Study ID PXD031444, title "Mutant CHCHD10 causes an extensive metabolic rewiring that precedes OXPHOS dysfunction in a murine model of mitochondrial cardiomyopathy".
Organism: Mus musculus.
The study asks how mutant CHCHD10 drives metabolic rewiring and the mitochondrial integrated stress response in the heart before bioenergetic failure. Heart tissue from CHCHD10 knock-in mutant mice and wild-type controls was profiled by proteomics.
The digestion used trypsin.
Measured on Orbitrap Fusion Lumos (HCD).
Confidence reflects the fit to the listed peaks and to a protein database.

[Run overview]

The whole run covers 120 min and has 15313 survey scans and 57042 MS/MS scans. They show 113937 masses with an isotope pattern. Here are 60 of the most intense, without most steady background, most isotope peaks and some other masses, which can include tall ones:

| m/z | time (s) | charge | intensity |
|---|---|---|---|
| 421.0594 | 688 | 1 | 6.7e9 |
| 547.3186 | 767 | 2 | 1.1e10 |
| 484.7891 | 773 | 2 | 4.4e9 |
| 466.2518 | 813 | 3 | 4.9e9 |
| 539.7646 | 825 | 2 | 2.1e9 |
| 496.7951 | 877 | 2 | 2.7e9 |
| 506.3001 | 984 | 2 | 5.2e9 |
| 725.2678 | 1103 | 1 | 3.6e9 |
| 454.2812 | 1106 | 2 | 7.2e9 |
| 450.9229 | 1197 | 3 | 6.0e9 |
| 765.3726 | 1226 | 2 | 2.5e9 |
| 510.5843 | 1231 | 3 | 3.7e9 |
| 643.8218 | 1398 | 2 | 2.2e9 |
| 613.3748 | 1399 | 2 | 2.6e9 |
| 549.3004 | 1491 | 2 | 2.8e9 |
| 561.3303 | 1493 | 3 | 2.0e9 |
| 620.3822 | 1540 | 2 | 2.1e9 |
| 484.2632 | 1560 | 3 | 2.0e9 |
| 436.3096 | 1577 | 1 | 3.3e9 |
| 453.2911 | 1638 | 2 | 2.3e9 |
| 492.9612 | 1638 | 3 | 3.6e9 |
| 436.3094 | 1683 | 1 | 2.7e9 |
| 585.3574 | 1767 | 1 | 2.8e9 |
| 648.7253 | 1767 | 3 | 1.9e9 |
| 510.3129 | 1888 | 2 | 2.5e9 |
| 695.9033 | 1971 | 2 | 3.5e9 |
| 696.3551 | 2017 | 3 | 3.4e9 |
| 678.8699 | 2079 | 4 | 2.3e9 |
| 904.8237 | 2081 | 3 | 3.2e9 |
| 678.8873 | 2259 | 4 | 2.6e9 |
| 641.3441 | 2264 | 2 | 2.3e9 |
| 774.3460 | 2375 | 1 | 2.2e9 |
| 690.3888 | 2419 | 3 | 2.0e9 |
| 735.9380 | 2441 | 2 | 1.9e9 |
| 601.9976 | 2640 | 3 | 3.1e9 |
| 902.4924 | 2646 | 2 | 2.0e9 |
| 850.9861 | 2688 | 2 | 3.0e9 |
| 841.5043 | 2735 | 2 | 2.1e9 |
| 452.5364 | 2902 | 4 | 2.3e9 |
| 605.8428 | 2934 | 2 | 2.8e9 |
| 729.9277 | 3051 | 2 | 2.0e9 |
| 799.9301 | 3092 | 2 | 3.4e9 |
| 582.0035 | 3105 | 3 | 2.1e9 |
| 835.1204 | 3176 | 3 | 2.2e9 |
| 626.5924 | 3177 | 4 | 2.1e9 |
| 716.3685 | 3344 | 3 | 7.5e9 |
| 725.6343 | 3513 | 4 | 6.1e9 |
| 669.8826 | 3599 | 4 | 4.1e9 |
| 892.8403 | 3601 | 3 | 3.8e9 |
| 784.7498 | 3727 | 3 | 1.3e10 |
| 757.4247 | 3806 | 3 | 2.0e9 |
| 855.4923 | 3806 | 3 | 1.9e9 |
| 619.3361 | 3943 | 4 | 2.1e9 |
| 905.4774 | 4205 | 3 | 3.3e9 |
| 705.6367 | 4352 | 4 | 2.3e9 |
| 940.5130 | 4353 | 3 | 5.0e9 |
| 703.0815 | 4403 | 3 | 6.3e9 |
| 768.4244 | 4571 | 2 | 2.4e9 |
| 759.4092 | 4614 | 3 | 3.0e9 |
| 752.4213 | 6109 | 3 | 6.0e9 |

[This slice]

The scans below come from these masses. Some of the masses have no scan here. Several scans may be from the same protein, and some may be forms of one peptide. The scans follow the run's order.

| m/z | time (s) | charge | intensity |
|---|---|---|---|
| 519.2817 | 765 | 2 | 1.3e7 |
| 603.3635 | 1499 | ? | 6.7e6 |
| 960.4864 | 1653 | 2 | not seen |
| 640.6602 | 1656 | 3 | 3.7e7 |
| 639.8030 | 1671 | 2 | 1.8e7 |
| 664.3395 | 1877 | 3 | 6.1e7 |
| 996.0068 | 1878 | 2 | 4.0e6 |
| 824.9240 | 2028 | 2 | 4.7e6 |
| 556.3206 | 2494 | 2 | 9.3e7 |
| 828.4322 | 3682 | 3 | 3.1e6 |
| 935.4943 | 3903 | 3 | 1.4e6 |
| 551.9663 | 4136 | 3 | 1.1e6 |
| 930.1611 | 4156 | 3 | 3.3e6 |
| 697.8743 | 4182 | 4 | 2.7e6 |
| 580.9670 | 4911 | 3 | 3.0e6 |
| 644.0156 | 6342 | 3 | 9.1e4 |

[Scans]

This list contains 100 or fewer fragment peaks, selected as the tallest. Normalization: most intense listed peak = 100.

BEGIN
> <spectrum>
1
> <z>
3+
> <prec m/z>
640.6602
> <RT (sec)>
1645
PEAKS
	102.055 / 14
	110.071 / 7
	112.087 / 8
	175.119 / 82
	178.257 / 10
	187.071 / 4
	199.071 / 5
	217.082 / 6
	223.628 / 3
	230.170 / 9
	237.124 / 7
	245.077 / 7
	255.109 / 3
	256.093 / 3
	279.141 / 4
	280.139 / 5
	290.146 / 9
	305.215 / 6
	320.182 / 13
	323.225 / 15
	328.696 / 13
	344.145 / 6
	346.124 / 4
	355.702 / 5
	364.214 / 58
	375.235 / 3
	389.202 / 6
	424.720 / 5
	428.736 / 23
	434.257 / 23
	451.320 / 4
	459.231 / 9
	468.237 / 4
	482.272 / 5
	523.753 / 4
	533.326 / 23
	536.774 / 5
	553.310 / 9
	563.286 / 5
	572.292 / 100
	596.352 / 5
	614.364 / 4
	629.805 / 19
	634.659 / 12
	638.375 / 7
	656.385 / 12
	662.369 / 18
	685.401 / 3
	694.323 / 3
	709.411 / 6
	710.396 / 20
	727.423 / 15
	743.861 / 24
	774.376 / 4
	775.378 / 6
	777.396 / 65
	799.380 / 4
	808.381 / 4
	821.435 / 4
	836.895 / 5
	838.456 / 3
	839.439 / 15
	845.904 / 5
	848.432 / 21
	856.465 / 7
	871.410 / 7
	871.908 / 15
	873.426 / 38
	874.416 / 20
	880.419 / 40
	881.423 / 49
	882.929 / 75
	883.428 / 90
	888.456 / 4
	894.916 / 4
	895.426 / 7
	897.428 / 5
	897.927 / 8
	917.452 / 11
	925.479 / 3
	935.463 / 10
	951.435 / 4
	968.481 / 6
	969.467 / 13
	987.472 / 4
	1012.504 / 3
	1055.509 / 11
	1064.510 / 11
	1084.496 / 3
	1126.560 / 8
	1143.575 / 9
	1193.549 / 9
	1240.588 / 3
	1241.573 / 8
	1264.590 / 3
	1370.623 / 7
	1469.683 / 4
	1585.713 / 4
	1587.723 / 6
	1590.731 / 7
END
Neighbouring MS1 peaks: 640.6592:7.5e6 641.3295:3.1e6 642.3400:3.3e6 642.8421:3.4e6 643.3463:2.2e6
Match: (tmtpro)-EVEDASEEAPLRDR
Probability: 99%
Not ruled out: n/a
From: Sarcalumenin (Srl, Q7TQ48)
Fragment matches:
- y10^2+, 572.292
- y1, 175.119
- b4, 777.396
- y6^2+, 364.214
- b13^2+, 873.426
- y13^2+, 743.861
- y7^2+, 428.736
- b1, 434.257
- b2, 533.326
- b5, 848.432
- y6-NH3, 710.396
- y11^2+, 629.805
- b3, 662.369
- y6, 727.423
- y7-NH3, 839.439
- imm E, 102.055
- y5-NH3^2+, 320.182
- y5^2+, 328.696
- y5, 656.385
- parent-H2O^3+, 634.659
- b6-H2O, 917.452
- y9-NH3, 1055.509
- b7, 1064.510
- b6, 935.463
- y10, 1143.575
- y2, 290.146
- b8, 1193.549
- y11-NH3, 1241.573
- y10-NH3, 1126.560
- imm R-NH3, 112.087
- y12-NH3, 1370.623
- internal-ED, 245.077
- y7, 856.465
- y5-H2O, 638.375
- y6-H2O, 709.411
- y8-NH3, 968.481
- internal-VED, 344.145
- internal-SE, 217.082
- cleaved tag, 305.215
- internal-PLRD, 482.272
- y10-H2O^2+, 563.286
- internal-SE-H2O, 199.071
- y9^2+, 536.774
- y6-NH3^2+, 355.702
- internal-DA, 187.071
- internal-SEE, 346.124
- y13-NH3, 1469.683
- b9, 1264.590
- y7-H2O, 838.456
- y12^2+, 694.323
- y3^2+, 223.628
- y11-H2O, 1240.588

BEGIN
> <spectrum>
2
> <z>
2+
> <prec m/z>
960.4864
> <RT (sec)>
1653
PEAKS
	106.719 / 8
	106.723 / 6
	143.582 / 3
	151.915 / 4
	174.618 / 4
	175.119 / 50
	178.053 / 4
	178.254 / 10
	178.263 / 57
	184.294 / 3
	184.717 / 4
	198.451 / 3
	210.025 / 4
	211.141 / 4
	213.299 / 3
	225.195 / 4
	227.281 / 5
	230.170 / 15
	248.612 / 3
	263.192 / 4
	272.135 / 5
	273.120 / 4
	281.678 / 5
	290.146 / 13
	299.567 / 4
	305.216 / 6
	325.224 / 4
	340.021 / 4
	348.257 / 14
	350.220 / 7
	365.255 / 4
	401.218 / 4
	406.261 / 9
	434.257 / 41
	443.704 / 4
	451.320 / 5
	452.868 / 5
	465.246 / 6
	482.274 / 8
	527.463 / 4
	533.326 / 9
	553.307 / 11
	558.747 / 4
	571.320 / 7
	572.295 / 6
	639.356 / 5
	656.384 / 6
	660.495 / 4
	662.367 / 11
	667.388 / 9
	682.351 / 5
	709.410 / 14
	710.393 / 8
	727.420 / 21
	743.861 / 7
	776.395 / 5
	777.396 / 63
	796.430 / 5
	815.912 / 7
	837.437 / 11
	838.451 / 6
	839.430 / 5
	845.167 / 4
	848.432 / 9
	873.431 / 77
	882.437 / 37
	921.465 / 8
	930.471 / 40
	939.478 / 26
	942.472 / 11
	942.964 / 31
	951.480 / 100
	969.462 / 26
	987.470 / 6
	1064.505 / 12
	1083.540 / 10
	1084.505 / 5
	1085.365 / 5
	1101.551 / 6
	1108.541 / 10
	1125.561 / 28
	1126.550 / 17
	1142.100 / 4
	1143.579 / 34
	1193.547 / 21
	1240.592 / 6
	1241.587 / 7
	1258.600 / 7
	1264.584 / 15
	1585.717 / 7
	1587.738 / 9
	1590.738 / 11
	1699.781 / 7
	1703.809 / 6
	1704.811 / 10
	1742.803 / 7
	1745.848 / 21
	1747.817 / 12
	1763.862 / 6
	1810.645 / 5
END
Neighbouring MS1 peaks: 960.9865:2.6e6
Same neutral mass as scan 1, at another charge and at about the same time. The peaks in common include that scan's b13^2+, y1, y2, y5, y6, y10, y10^2+ and y13^2+.
Match: (tmtpro)-EVEDASEEAPLRDR
Probability: 99%
Not ruled out: n/a
From: Sarcalumenin (Srl, Q7TQ48)
Fragment matches:
- parent-H2O^2+, 951.480
- b13^2+, 873.431
- b4, 777.396
- y1, 175.119
- b1, 434.257
- y10, 1143.579
- y10-H2O, 1125.561
- b8, 1193.547
- y6, 727.420
- b13, 1745.848
- y10-NH3, 1126.550
- b9, 1264.584
- y6-H2O, 709.410
- y2, 290.146
- b7, 1064.505
- b3, 662.367
- b5, 848.432
- b2, 533.326
- a1, 406.261
- y6-NH3, 710.393
- internal-PLRD, 482.274
- y13^2+, 743.861
- y11, 1258.600
- y11-NH3, 1241.587
- b12^2+, 815.912
- y7-H2O, 838.451
- y5, 656.384
- y10^2+, 572.295
- y11-H2O, 1240.592
- cleaved tag, 305.216
- y7-NH3, 839.430
- y5-NH3, 639.356
- y2-H2O, 272.135
- y2-NH3, 273.120

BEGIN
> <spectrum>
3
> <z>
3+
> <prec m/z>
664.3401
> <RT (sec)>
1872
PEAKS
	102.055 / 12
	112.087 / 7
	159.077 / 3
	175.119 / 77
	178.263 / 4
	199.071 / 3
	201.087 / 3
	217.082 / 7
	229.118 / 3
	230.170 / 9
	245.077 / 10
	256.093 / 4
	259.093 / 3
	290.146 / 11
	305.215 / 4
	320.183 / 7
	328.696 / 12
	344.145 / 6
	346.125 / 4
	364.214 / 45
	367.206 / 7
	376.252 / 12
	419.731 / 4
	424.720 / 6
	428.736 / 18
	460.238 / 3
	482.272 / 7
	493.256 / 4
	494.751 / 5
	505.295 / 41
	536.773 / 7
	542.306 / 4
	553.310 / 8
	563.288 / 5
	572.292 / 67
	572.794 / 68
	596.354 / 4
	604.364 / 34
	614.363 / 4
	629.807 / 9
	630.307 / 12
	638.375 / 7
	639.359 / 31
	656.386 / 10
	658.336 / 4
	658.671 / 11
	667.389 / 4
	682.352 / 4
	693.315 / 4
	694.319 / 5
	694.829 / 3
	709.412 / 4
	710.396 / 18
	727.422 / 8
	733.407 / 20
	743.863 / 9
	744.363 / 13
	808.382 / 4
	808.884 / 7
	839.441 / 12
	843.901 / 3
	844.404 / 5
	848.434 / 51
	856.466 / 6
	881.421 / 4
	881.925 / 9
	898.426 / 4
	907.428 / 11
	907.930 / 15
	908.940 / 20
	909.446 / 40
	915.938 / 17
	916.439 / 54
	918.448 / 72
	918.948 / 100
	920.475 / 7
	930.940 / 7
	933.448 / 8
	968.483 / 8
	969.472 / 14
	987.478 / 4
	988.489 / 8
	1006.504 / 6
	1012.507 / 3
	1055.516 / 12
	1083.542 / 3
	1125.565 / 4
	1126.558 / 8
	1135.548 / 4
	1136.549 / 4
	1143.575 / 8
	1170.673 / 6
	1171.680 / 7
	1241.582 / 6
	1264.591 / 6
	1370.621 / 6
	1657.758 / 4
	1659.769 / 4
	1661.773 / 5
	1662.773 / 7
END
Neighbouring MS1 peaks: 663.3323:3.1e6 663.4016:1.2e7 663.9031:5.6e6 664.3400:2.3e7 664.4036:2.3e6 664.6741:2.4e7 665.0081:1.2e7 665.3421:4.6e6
Against scan 1, the neutral mass is about 71.04 Da heavier. Shared peaks include scan 1's y6^2+, y7, y7^2+, y9^2+, y10, y10^2+, y11^2+ and y13^2+. Shifted by that mass: that scan's b1 to 505.295 (b2 here), b2 to 604.364 (b3 here), b3 to 733.407 (b4 here), b4 to 848.434 (b5 here), b6 to 1006.504 (b7 here).
Match: (tmtpro)-AEVEDASEEAPLRDR
Probability: 99%
Not ruled out: n/a
From: Sarcalumenin (Srl, Q7TQ48)
Fragment matches:
- y1, 175.119
- y10^2+ 13C, 572.794
- y10^2+, 572.292
- b5, 848.434
- y6^2+, 364.214
- b2, 505.295
- b3, 604.364
- y5-NH3, 639.359
- b4, 733.407
- y6-NH3, 710.396
- y7^2+, 428.736
- y13^2+ 13C, 744.363
- y5^2+, 328.696
- b1, 376.252
- y11^2+ 13C, 630.307
- imm E, 102.055
- y9-NH3, 1055.516
- y7-NH3, 839.441
- y2, 290.146
- y5, 656.386
- internal-ED, 245.077
- y13^2+, 743.863
- y11^2+, 629.807
- y6, 727.422
- y10-NH3, 1126.558
- y10, 1143.575
- b7-H2O, 988.489
- y8-NH3, 968.483
- y14^2+ 13C, 808.884
- y5-NH3^2+, 320.183
- y5-H2O, 638.375
- y9^2+, 536.773
- imm R-NH3, 112.087
- internal-PLRD, 482.272
- internal-SE, 217.082
- y7, 856.466
- b7, 1006.504
- internal-VED, 344.145
- y12-NH3, 1370.621
- y11-NH3, 1241.582
- b9, 1264.591
- y10-H2O^2+, 563.288
- y6-H2O, 709.412
- b8, 1135.548
- b8 13C, 1136.549
- y14^2+, 808.382
- cleaved tag, 305.215
- y7-H2O^2+, 419.731
- y10-H2O, 1125.565
- internal-SEE, 346.125
- y4-NH3, 542.306
- parent-H2O^3+, 658.336
- y8^2+, 493.256
- internal-EE, 259.093
- internal-EV, 229.118
- internal-AS, 159.077
- internal-EA, 201.087
- internal-SE-H2O, 199.071

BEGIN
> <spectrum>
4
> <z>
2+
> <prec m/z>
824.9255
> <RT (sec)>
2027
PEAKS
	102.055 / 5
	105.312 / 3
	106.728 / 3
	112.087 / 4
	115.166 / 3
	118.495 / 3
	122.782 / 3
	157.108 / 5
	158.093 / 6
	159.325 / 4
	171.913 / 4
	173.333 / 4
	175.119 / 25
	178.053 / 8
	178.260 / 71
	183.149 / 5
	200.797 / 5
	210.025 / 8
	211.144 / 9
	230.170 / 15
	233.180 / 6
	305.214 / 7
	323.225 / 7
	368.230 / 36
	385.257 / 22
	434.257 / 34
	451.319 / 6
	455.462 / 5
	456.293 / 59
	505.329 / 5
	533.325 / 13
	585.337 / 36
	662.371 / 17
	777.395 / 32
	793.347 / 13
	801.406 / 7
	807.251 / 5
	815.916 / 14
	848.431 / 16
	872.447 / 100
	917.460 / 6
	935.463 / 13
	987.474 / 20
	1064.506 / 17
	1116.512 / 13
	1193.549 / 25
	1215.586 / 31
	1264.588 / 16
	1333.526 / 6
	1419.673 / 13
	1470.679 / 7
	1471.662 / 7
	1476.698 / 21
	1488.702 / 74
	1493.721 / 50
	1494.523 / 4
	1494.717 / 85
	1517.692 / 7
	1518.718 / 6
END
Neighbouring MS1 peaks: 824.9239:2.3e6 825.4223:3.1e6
Compared with scan 2, the neutral mass is about 271.12 Da lighter. Shared peaks include that scan's b2, b3, b4, b5, b7, b8, b9 and y1. Shifted by that mass: that scan's y5 to 385.257 (y3 here), y6 to 456.293 (y4 here), y10 to 872.447 (y8 here), y11 to 987.474 (y9 here).
Match: (tmtpro)-EVEDASEEAPLR
Probability: 99%
Not ruled out: n/a
From: Sarcalumenin (Srl, Q7TQ48)
Fragment matches:
- y8, 872.447
- y4, 456.293
- y5, 585.337
- y3-NH3, 368.230
- b1, 434.257
- b4, 777.395
- y11, 1215.586
- y1, 175.119
- b8, 1193.549
- y3, 385.257
- y9, 987.474
- b7, 1064.506
- b3, 662.371
- b5, 848.431
- b9, 1264.588
- parent-H2O^2+, 815.916
- y10, 1116.512
- b2, 533.325
- b6, 935.463
- internal-PL, 211.144
- cleaved tag, 305.214
- y7, 801.406
- y1-NH3, 158.093
- b6-H2O, 917.460
- y1-H2O, 157.108
- a2, 505.329
- internal-PL-CO, 183.149
- imm E, 102.055
- imm R-NH3, 112.087

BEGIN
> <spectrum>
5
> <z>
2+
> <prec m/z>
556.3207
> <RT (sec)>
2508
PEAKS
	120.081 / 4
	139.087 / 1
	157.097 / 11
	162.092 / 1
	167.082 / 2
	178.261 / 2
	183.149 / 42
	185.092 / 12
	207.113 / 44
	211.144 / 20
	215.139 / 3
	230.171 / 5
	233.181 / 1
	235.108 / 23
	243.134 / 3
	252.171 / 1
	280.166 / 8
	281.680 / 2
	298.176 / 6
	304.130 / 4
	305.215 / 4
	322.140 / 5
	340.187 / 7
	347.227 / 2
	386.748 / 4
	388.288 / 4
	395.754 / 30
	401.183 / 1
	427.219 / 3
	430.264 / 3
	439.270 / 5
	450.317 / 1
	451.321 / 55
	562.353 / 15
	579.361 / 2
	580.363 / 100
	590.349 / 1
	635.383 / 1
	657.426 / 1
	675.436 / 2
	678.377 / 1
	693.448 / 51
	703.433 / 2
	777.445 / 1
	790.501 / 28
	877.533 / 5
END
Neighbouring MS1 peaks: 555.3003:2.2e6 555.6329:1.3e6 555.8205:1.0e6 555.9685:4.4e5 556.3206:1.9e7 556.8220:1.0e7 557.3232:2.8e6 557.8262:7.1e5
Match: SFSPLEK(tmtpro)
Probability: 98%
Not ruled out: n/a
From: Sarcalumenin (Srl, Q7TQ48)
Fragment matches:
- y2, 580.363
- y1, 451.321
- y3, 693.448
- a2, 207.113
- internal-PL-CO, 183.149
- y4^2+, 395.754
- y4, 790.501
- b2, 235.108
- internal-PL, 211.144
- y2-H2O, 562.353
- internal-SP, 185.092
- internal-SP-CO, 157.097
- internal-SPL-H2O, 280.166
- internal-PLE, 340.187
- internal-SPL, 298.176
- y5, 877.533
- b3, 322.140
- y5^2+, 439.270
- cleaved tag, 305.215
- imm F, 120.081
- b3-H2O, 304.130
- y4-H2O^2+, 386.748
- y5-H2O^2+, 430.264
- internal-LE-CO, 215.139
- internal-SPLE, 427.219
- internal-LE, 243.134
- y3-H2O, 675.436
- internal-SP-H2O, 167.082
- b4-H2O, 401.183

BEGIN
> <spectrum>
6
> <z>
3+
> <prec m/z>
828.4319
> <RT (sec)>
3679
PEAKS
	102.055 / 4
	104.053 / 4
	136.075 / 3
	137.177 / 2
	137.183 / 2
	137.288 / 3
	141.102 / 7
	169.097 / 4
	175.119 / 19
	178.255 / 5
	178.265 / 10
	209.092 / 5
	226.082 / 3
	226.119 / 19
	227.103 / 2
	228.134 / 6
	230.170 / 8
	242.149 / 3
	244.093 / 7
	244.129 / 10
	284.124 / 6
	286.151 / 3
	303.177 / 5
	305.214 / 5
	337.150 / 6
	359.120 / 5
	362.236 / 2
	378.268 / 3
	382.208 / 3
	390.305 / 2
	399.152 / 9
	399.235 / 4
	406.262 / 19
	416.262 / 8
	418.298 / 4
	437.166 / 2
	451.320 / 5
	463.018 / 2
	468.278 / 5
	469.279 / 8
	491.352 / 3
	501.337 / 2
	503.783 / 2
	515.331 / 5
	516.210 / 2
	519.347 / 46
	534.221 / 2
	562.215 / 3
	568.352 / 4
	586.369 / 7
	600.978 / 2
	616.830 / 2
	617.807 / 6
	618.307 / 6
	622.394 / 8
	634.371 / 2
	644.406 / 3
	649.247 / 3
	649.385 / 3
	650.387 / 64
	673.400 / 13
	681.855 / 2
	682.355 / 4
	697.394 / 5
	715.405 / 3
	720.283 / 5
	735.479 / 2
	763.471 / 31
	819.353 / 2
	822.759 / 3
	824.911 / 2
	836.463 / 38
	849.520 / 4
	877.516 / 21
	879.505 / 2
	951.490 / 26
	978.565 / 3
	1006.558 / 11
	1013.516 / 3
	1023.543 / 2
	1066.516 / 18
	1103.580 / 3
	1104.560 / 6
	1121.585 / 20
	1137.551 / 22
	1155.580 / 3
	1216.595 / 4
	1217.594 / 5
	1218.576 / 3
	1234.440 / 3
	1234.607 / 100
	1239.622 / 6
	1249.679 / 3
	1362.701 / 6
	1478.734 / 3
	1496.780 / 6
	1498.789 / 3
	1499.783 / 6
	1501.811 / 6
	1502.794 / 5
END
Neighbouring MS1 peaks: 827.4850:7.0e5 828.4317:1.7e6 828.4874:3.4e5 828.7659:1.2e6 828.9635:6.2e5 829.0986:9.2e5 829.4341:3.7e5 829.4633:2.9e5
Match: TLMLNEDK(tmtpro)PADDYSAVLQR
Probability: 99%
Not ruled out: n/a
From: Sarcalumenin (Srl, Q7TQ48)
Fragment matches:
- y11, 1234.607
- y7, 836.463
- y8, 951.490
- y10, 1137.551
- y1, 175.119
- y9, 1066.516
- y6, 673.400
- internal-PADD, 399.152
- y3, 416.262
- y5, 586.369
- internal-PAD, 284.124
- y11^2+ 13C, 618.307
- y11^2+, 617.807
- cleaved tag, 305.214
- y4, 515.331
- y11-H2O 13C, 1217.594
- y2, 303.177
- internal-NED, 359.120
- y3-NH3, 399.235
- imm M, 104.053
- imm E, 102.055
- y11-H2O, 1216.595
- internal-PADDY, 562.215
- imm Y, 136.075
- y2-NH3, 286.151
- parent-NH3^3+, 822.759
- internal-PADDYS, 649.247
- b8, 1249.679
- b8-NH3^2+, 616.830
- internal-DYSA, 437.166

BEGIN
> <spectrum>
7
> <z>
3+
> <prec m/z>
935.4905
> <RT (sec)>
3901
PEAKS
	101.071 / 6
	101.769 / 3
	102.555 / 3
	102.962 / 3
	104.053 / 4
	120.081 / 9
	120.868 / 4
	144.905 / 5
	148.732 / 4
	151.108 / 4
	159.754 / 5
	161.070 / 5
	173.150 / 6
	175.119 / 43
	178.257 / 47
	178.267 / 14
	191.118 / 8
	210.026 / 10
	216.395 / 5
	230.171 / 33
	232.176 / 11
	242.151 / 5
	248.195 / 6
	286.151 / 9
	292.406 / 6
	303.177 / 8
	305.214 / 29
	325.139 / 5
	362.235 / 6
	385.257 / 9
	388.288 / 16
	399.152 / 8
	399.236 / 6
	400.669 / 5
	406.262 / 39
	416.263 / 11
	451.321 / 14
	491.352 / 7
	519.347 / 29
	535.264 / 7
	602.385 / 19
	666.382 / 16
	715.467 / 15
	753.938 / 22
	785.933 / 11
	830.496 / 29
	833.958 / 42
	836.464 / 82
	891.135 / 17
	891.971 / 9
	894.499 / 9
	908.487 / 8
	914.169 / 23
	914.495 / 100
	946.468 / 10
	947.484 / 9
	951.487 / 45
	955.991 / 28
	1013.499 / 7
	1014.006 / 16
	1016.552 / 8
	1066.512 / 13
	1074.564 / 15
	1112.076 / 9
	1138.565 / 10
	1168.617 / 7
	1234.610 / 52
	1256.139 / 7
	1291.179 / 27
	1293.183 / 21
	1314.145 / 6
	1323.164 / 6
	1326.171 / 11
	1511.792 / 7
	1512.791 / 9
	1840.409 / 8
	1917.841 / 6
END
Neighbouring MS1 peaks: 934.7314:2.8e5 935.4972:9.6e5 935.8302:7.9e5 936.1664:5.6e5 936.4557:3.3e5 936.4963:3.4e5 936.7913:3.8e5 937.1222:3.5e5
Relative to scan 6, this peptide measures about 321.18 Da heavier. Recurring here: that scan's y1, y2, y3, y7, y8, y9 and y11.
Match: (tmtpro)-TLM(ox)LN(deam)EDK(tmtpro)PADDYSAVLQR
Probability: 99%
Not ruled out: n/a
From: Sarcalumenin (Srl, Q7TQ48)
Fragment matches:
- y7, 836.464
- y11, 1234.610
- y8, 951.487
- y1, 175.119
- y12^2+, 833.958
- b1, 406.262
- b5-CH4SO, 830.496
- cleaved tag, 305.214
- b2, 519.347
- y14^2+, 955.991
- b3-CH4SO, 602.385
- y15^2+ 13C, 1014.006
- b3, 666.382
- b4-CH4SO, 715.467
- b7-CH4SO, 1074.564
- y9, 1066.512
- b8^2+, 785.933
- y3, 416.263
- b7, 1138.565
- y2-NH3, 286.151
- b5, 894.499
- y14-NH3^2+, 947.484
- internal-PADD, 399.152
- y2, 303.177
- y15^2+, 1013.499
- a2, 491.352
- y3-NH3, 399.236
- imm Q, 101.071
- internal-LQ, 242.151
- imm M, 104.053

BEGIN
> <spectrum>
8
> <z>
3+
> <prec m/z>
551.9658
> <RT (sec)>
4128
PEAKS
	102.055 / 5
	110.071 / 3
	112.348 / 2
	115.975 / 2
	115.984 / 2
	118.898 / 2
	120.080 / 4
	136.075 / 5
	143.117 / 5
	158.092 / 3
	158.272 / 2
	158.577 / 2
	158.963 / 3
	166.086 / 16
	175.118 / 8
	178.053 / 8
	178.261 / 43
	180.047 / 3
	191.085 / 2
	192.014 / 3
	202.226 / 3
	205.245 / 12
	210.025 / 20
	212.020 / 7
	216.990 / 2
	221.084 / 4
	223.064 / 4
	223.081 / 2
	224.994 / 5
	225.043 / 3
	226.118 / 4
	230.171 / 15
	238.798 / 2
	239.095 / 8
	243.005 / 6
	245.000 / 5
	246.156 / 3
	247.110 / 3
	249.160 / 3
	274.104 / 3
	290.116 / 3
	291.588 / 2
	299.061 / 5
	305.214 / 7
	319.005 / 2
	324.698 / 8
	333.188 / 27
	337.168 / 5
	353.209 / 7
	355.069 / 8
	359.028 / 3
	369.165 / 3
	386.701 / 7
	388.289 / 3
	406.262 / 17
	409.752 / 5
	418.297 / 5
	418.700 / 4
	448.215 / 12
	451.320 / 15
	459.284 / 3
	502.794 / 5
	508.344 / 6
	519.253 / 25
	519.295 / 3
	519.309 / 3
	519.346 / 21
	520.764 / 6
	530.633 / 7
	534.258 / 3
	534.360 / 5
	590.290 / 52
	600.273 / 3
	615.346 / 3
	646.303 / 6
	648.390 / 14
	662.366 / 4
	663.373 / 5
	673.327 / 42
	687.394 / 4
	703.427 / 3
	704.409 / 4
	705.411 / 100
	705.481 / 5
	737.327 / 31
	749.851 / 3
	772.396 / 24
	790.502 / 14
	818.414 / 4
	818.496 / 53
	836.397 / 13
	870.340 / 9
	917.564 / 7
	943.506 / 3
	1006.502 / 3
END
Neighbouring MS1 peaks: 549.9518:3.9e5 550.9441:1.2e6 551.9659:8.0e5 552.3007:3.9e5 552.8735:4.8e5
Match: (tmtpro)-TIEGIVM(ox)AADSAR
Probability: 99%
Not ruled out: n/a
From: Sarcalumenin (Srl, Q7TQ48)
Fragment matches:
- b4, 705.411
- b5, 818.496
- y6, 590.290
- y7-CH4SO, 673.327
- y7, 737.327
- y3, 333.188
- y5, 519.253
- y8-CH4SO, 772.396
- b2, 519.346
- b1, 406.262
- b3, 648.390
- a5, 790.502
- y8, 836.397
- y4, 448.215
- y1, 175.118
- parent-CH4SO^3+, 530.633
- b6, 917.564
- cleaved tag, 305.214
- y8-CH4SO^2+, 386.701
- y7-CH4SO^2+, 337.168
- imm E, 102.055
- b4-H2O, 687.394
- y8^2+, 418.700
- internal-VM(ox), 247.110
- y2, 246.156
- y1-NH3, 158.092
- internal-ADS, 274.104
- y10, 1006.502
- internal-M(ox)AA, 290.116
- y7^2+, 369.165

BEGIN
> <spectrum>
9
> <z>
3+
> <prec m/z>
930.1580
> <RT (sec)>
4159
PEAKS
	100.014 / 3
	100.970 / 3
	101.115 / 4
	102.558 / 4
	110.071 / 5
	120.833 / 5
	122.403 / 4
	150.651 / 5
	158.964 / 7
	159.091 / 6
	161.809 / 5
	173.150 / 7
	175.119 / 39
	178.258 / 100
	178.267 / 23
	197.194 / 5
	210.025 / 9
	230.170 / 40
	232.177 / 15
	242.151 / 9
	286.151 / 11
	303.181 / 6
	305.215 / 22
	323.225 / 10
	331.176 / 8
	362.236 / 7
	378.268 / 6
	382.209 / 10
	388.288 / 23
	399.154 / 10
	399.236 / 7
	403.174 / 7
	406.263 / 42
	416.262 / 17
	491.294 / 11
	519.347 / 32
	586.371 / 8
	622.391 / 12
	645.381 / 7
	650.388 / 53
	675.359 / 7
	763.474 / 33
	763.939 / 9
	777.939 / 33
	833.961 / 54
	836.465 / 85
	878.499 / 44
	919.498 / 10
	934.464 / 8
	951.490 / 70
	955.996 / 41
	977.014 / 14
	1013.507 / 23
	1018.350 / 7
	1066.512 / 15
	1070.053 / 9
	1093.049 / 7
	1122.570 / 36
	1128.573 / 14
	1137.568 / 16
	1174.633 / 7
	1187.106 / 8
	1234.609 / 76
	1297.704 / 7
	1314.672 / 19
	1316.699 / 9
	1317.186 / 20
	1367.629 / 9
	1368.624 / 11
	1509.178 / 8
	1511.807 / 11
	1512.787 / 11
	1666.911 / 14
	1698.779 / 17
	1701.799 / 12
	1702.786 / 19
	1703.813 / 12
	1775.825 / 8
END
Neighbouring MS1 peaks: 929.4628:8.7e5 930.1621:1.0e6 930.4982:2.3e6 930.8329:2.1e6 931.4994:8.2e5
Against scan 7, the neutral mass is about 16.00 Da lighter. Recurring here: that scan's y3, y7, y8, y9, y11, y12^2+, y14^2+ and y15^2+. Shifted by that mass, divided by the ion's charge: that scan's b3 to 650.388, b5 to 878.499, b7 to 1122.570, b8^2+ to 777.939.
Match: (tmtpro)-TLMLN(deam)EDK(tmtpro)PADDYSAVLQR
Probability: 90%
Not ruled out: n/a
From: Sarcalumenin (Srl, Q7TQ48)
Fragment matches:
- y7, 836.465
- y11, 1234.609
- y8, 951.490
- y12^2+, 833.961
- b3, 650.388
- b5, 878.499
- b1, 406.263
- y14^2+, 955.996
- y1, 175.119
- b7, 1122.570
- b8^2+, 777.939
- b4, 763.474
- b2, 519.347
- y15^2+, 1013.507
- cleaved tag, 305.215
- y3, 416.262
- y9, 1066.512
- y12, 1666.911
- b15-H2O^2+, 1128.573
- b12^2+, 977.014
- a3, 622.391
- y2-NH3, 286.151
- internal-PADD, 399.154
- b11^2+, 919.498
- internal-LQ, 242.151
- y16^2+, 1070.053
- y8-NH3, 934.464
- y5, 586.371
- b16^2+, 1187.106
- b14-H2O^2+, 1093.049
- y3-NH3, 399.236
- y2, 303.181
- a1, 378.268

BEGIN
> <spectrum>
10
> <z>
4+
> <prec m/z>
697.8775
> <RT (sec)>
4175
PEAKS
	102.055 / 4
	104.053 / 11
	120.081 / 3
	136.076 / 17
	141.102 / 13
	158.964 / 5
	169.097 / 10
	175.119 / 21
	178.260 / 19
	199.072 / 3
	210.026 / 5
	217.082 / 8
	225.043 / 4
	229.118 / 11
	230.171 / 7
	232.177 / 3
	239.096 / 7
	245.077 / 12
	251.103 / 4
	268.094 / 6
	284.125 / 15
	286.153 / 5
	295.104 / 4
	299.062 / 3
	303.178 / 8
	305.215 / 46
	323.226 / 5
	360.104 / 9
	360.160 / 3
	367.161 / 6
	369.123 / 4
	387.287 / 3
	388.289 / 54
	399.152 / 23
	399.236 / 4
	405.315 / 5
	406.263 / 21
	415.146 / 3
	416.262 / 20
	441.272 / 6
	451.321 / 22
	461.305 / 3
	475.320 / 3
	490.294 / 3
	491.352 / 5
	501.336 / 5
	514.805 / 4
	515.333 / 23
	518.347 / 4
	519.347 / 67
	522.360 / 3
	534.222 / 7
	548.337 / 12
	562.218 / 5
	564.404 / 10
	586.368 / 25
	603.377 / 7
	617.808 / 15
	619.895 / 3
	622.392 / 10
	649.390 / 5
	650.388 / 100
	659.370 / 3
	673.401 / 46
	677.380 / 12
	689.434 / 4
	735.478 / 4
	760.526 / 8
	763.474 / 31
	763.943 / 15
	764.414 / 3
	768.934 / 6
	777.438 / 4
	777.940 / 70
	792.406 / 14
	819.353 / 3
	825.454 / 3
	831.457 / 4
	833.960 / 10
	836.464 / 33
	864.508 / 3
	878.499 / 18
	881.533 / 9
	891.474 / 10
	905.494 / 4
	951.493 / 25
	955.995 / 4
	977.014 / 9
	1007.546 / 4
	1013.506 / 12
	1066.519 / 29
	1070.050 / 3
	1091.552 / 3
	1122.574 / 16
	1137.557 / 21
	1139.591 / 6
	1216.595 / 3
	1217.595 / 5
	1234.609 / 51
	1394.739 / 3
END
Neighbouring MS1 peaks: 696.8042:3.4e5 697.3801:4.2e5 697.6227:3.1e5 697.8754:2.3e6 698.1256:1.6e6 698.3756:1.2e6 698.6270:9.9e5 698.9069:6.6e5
Same neutral mass as scan 9, at another charge and at about the same time. Recurring here: that scan's y7, y8, y9, y11, y12^2+, y14^2+, y15^2+ and y16^2+.
Match: (tmtpro)-TLMLN(deam)EDK(tmtpro)PADDYSAVLQR
Probability: 90%
Not ruled out: n/a
From: Sarcalumenin (Srl, Q7TQ48)
Fragment matches:
- b3, 650.388
- b8^2+, 777.940
- b2, 519.347
- y11, 1234.609
- y6, 673.401
- cleaved tag, 305.215
- y7, 836.464
- b4, 763.474
- y9, 1066.519
- y5, 586.368
- y8, 951.493
- internal-PADD, 399.152
- y4, 515.333
- b1, 406.263
- y1, 175.119
- y10, 1137.557
- y3, 416.262
- b5, 878.499
- imm Y, 136.076
- b7, 1122.574
- y11^2+, 617.808
- internal-PAD, 284.125
- internal-N(deam)EDK(tmtpro), 792.406
- internal-PA-CO, 141.102
- internal-DK(tmtpro), 548.337
- internal-N(deam)E, 245.077
- y15^2+, 1013.506
- internal-EDK(tmtpro), 677.380
- imm M, 104.053
- internal-LN(deam), 229.118
- a3, 622.392
- y13^2+, 891.474
- y12^2+, 833.960
- internal-PA, 169.097
- b12^2+, 977.014
- internal-N(deam)ED, 360.104
- internal-N(deam)E-CO, 217.082
- y2, 303.178
- b8-H2O^2+, 768.934
- internal-PADDY, 562.218
- y2-NH3, 286.153
- b2-H2O, 501.336
- y11-H2O 13C, 1217.595
- a2, 491.352
- y3-NH3, 399.236
- y14^2+, 955.995
- imm E, 102.055
- b6, 1007.546
- internal-YS, 251.103
- a4, 735.478
- y12-NH3^2+, 825.454
- y11-H2O, 1216.595
- internal-EDK(tmtpro)-H2O, 659.370
- internal-MLN(deam), 360.160
- parent^2+, 1394.739
- y16^2+, 1070.050

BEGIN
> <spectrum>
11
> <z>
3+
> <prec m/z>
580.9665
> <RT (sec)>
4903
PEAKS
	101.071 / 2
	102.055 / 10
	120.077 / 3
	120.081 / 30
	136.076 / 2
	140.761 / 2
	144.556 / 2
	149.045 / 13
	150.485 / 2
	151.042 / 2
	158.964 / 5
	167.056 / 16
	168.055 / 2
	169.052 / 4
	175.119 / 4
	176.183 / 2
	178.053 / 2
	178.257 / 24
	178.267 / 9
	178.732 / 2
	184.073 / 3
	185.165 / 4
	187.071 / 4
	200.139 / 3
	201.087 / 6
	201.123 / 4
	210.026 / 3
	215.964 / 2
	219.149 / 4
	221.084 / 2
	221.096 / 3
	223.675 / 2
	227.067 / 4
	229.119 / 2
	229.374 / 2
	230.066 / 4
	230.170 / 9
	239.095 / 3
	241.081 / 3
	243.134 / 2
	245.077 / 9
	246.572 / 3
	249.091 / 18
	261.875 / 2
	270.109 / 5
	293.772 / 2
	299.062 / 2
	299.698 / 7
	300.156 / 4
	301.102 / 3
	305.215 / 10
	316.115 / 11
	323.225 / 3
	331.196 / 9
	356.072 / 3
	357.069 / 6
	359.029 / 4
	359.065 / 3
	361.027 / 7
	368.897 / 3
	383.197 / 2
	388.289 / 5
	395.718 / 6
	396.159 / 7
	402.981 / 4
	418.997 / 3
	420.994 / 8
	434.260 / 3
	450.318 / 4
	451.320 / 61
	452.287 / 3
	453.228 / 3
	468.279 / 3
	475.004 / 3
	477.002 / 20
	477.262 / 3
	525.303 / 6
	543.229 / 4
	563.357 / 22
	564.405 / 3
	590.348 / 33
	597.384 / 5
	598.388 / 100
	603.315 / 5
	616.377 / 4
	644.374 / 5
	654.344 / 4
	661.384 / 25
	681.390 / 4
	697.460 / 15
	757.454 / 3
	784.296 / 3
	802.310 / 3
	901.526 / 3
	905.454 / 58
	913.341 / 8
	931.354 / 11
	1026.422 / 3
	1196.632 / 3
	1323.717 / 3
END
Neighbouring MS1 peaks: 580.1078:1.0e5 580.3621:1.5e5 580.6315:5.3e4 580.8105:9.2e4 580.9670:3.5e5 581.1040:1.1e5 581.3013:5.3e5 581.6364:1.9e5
Match: M(ox)TFFSDGELVFK(tmtpro)
Probability: 99%
Not ruled out: n/a
From: Sarcalumenin (Srl, Q7TQ48)
Fragment matches:
- y2, 598.388
- y1, 451.320
- imm F, 120.081
- b2, 249.091
- y3, 697.460
- b8, 931.354
- cleaved tag, 305.215
- imm E, 102.055
- b8-H2O, 913.341
- b3, 396.159
- y2^2+, 299.698
- b4, 543.229
- internal-GEL, 300.156
- b9-H2O, 1026.422
- b7, 802.310
- a2, 221.096
- b7-H2O, 784.296

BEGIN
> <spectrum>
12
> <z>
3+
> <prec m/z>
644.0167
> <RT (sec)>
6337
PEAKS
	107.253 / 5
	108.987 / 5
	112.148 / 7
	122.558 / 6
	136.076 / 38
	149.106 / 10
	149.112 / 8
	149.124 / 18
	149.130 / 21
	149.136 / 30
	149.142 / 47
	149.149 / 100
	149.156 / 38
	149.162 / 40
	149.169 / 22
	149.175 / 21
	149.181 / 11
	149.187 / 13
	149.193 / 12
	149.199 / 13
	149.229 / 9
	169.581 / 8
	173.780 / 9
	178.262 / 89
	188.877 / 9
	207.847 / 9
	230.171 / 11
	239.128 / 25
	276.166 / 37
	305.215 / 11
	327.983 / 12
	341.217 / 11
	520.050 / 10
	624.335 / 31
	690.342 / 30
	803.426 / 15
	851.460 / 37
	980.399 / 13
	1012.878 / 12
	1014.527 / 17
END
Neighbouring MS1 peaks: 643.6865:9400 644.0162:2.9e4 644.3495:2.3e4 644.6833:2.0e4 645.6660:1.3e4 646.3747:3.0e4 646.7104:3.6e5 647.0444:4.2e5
Match: (tmtpro)-STMINYLLGLEDTR
Probability: 90%
Not ruled out: n/a
From: Sarcalumenin (Srl, Q7TQ48)
Fragment matches:
- imm Y, 136.076
- y2, 276.166
- b5, 851.460
- b3, 624.335
- y6, 690.342
- b6, 1014.527
- y7, 803.426
- cleaved tag, 305.215

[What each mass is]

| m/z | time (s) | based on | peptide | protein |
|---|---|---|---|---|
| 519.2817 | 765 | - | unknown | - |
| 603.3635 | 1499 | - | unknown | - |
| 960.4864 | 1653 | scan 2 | (tmtpro)-EVEDASEEAPLRDR | Srl |
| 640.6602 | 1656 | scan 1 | (tmtpro)-EVEDASEEAPLRDR | Srl |
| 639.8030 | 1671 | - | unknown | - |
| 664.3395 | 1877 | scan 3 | (tmtpro)-AEVEDASEEAPLRDR | Srl |
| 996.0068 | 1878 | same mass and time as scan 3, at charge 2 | (tmtpro)-AEVEDASEEAPLRDR | Srl |
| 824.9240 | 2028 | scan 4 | (tmtpro)-EVEDASEEAPLR | Srl |
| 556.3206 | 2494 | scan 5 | SFSPLEK(tmtpro) | Srl |
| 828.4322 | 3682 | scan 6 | TLMLNEDK(tmtpro)PADDYSAVLQR | Srl |
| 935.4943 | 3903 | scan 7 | (tmtpro)-TLM(ox)LN(deam)EDK(tmtpro)PADDYSAVLQR | Srl |
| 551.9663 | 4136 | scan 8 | (tmtpro)-TIEGIVM(ox)AADSAR | Srl |
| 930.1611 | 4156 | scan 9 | (tmtpro)-TLMLN(deam)EDK(tmtpro)PADDYSAVLQR | Srl |
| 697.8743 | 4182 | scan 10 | (tmtpro)-TLMLN(deam)EDK(tmtpro)PADDYSAVLQR | Srl |
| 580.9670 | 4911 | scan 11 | M(ox)TFFSDGELVFK(tmtpro) | Srl |
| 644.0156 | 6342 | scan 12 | (tmtpro)-STMINYLLGLEDTR | Srl |

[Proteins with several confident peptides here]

- Scans 1, 2, 3, 4, 5, 6, 7, 8, 9, 10, 11 and 12: 8 peptides of Sarcalumenin (Srl, Q7TQ48). These scans cover residues 20-34, 40-58, 106-119, 144-163 and 357-368 of its 472 residues.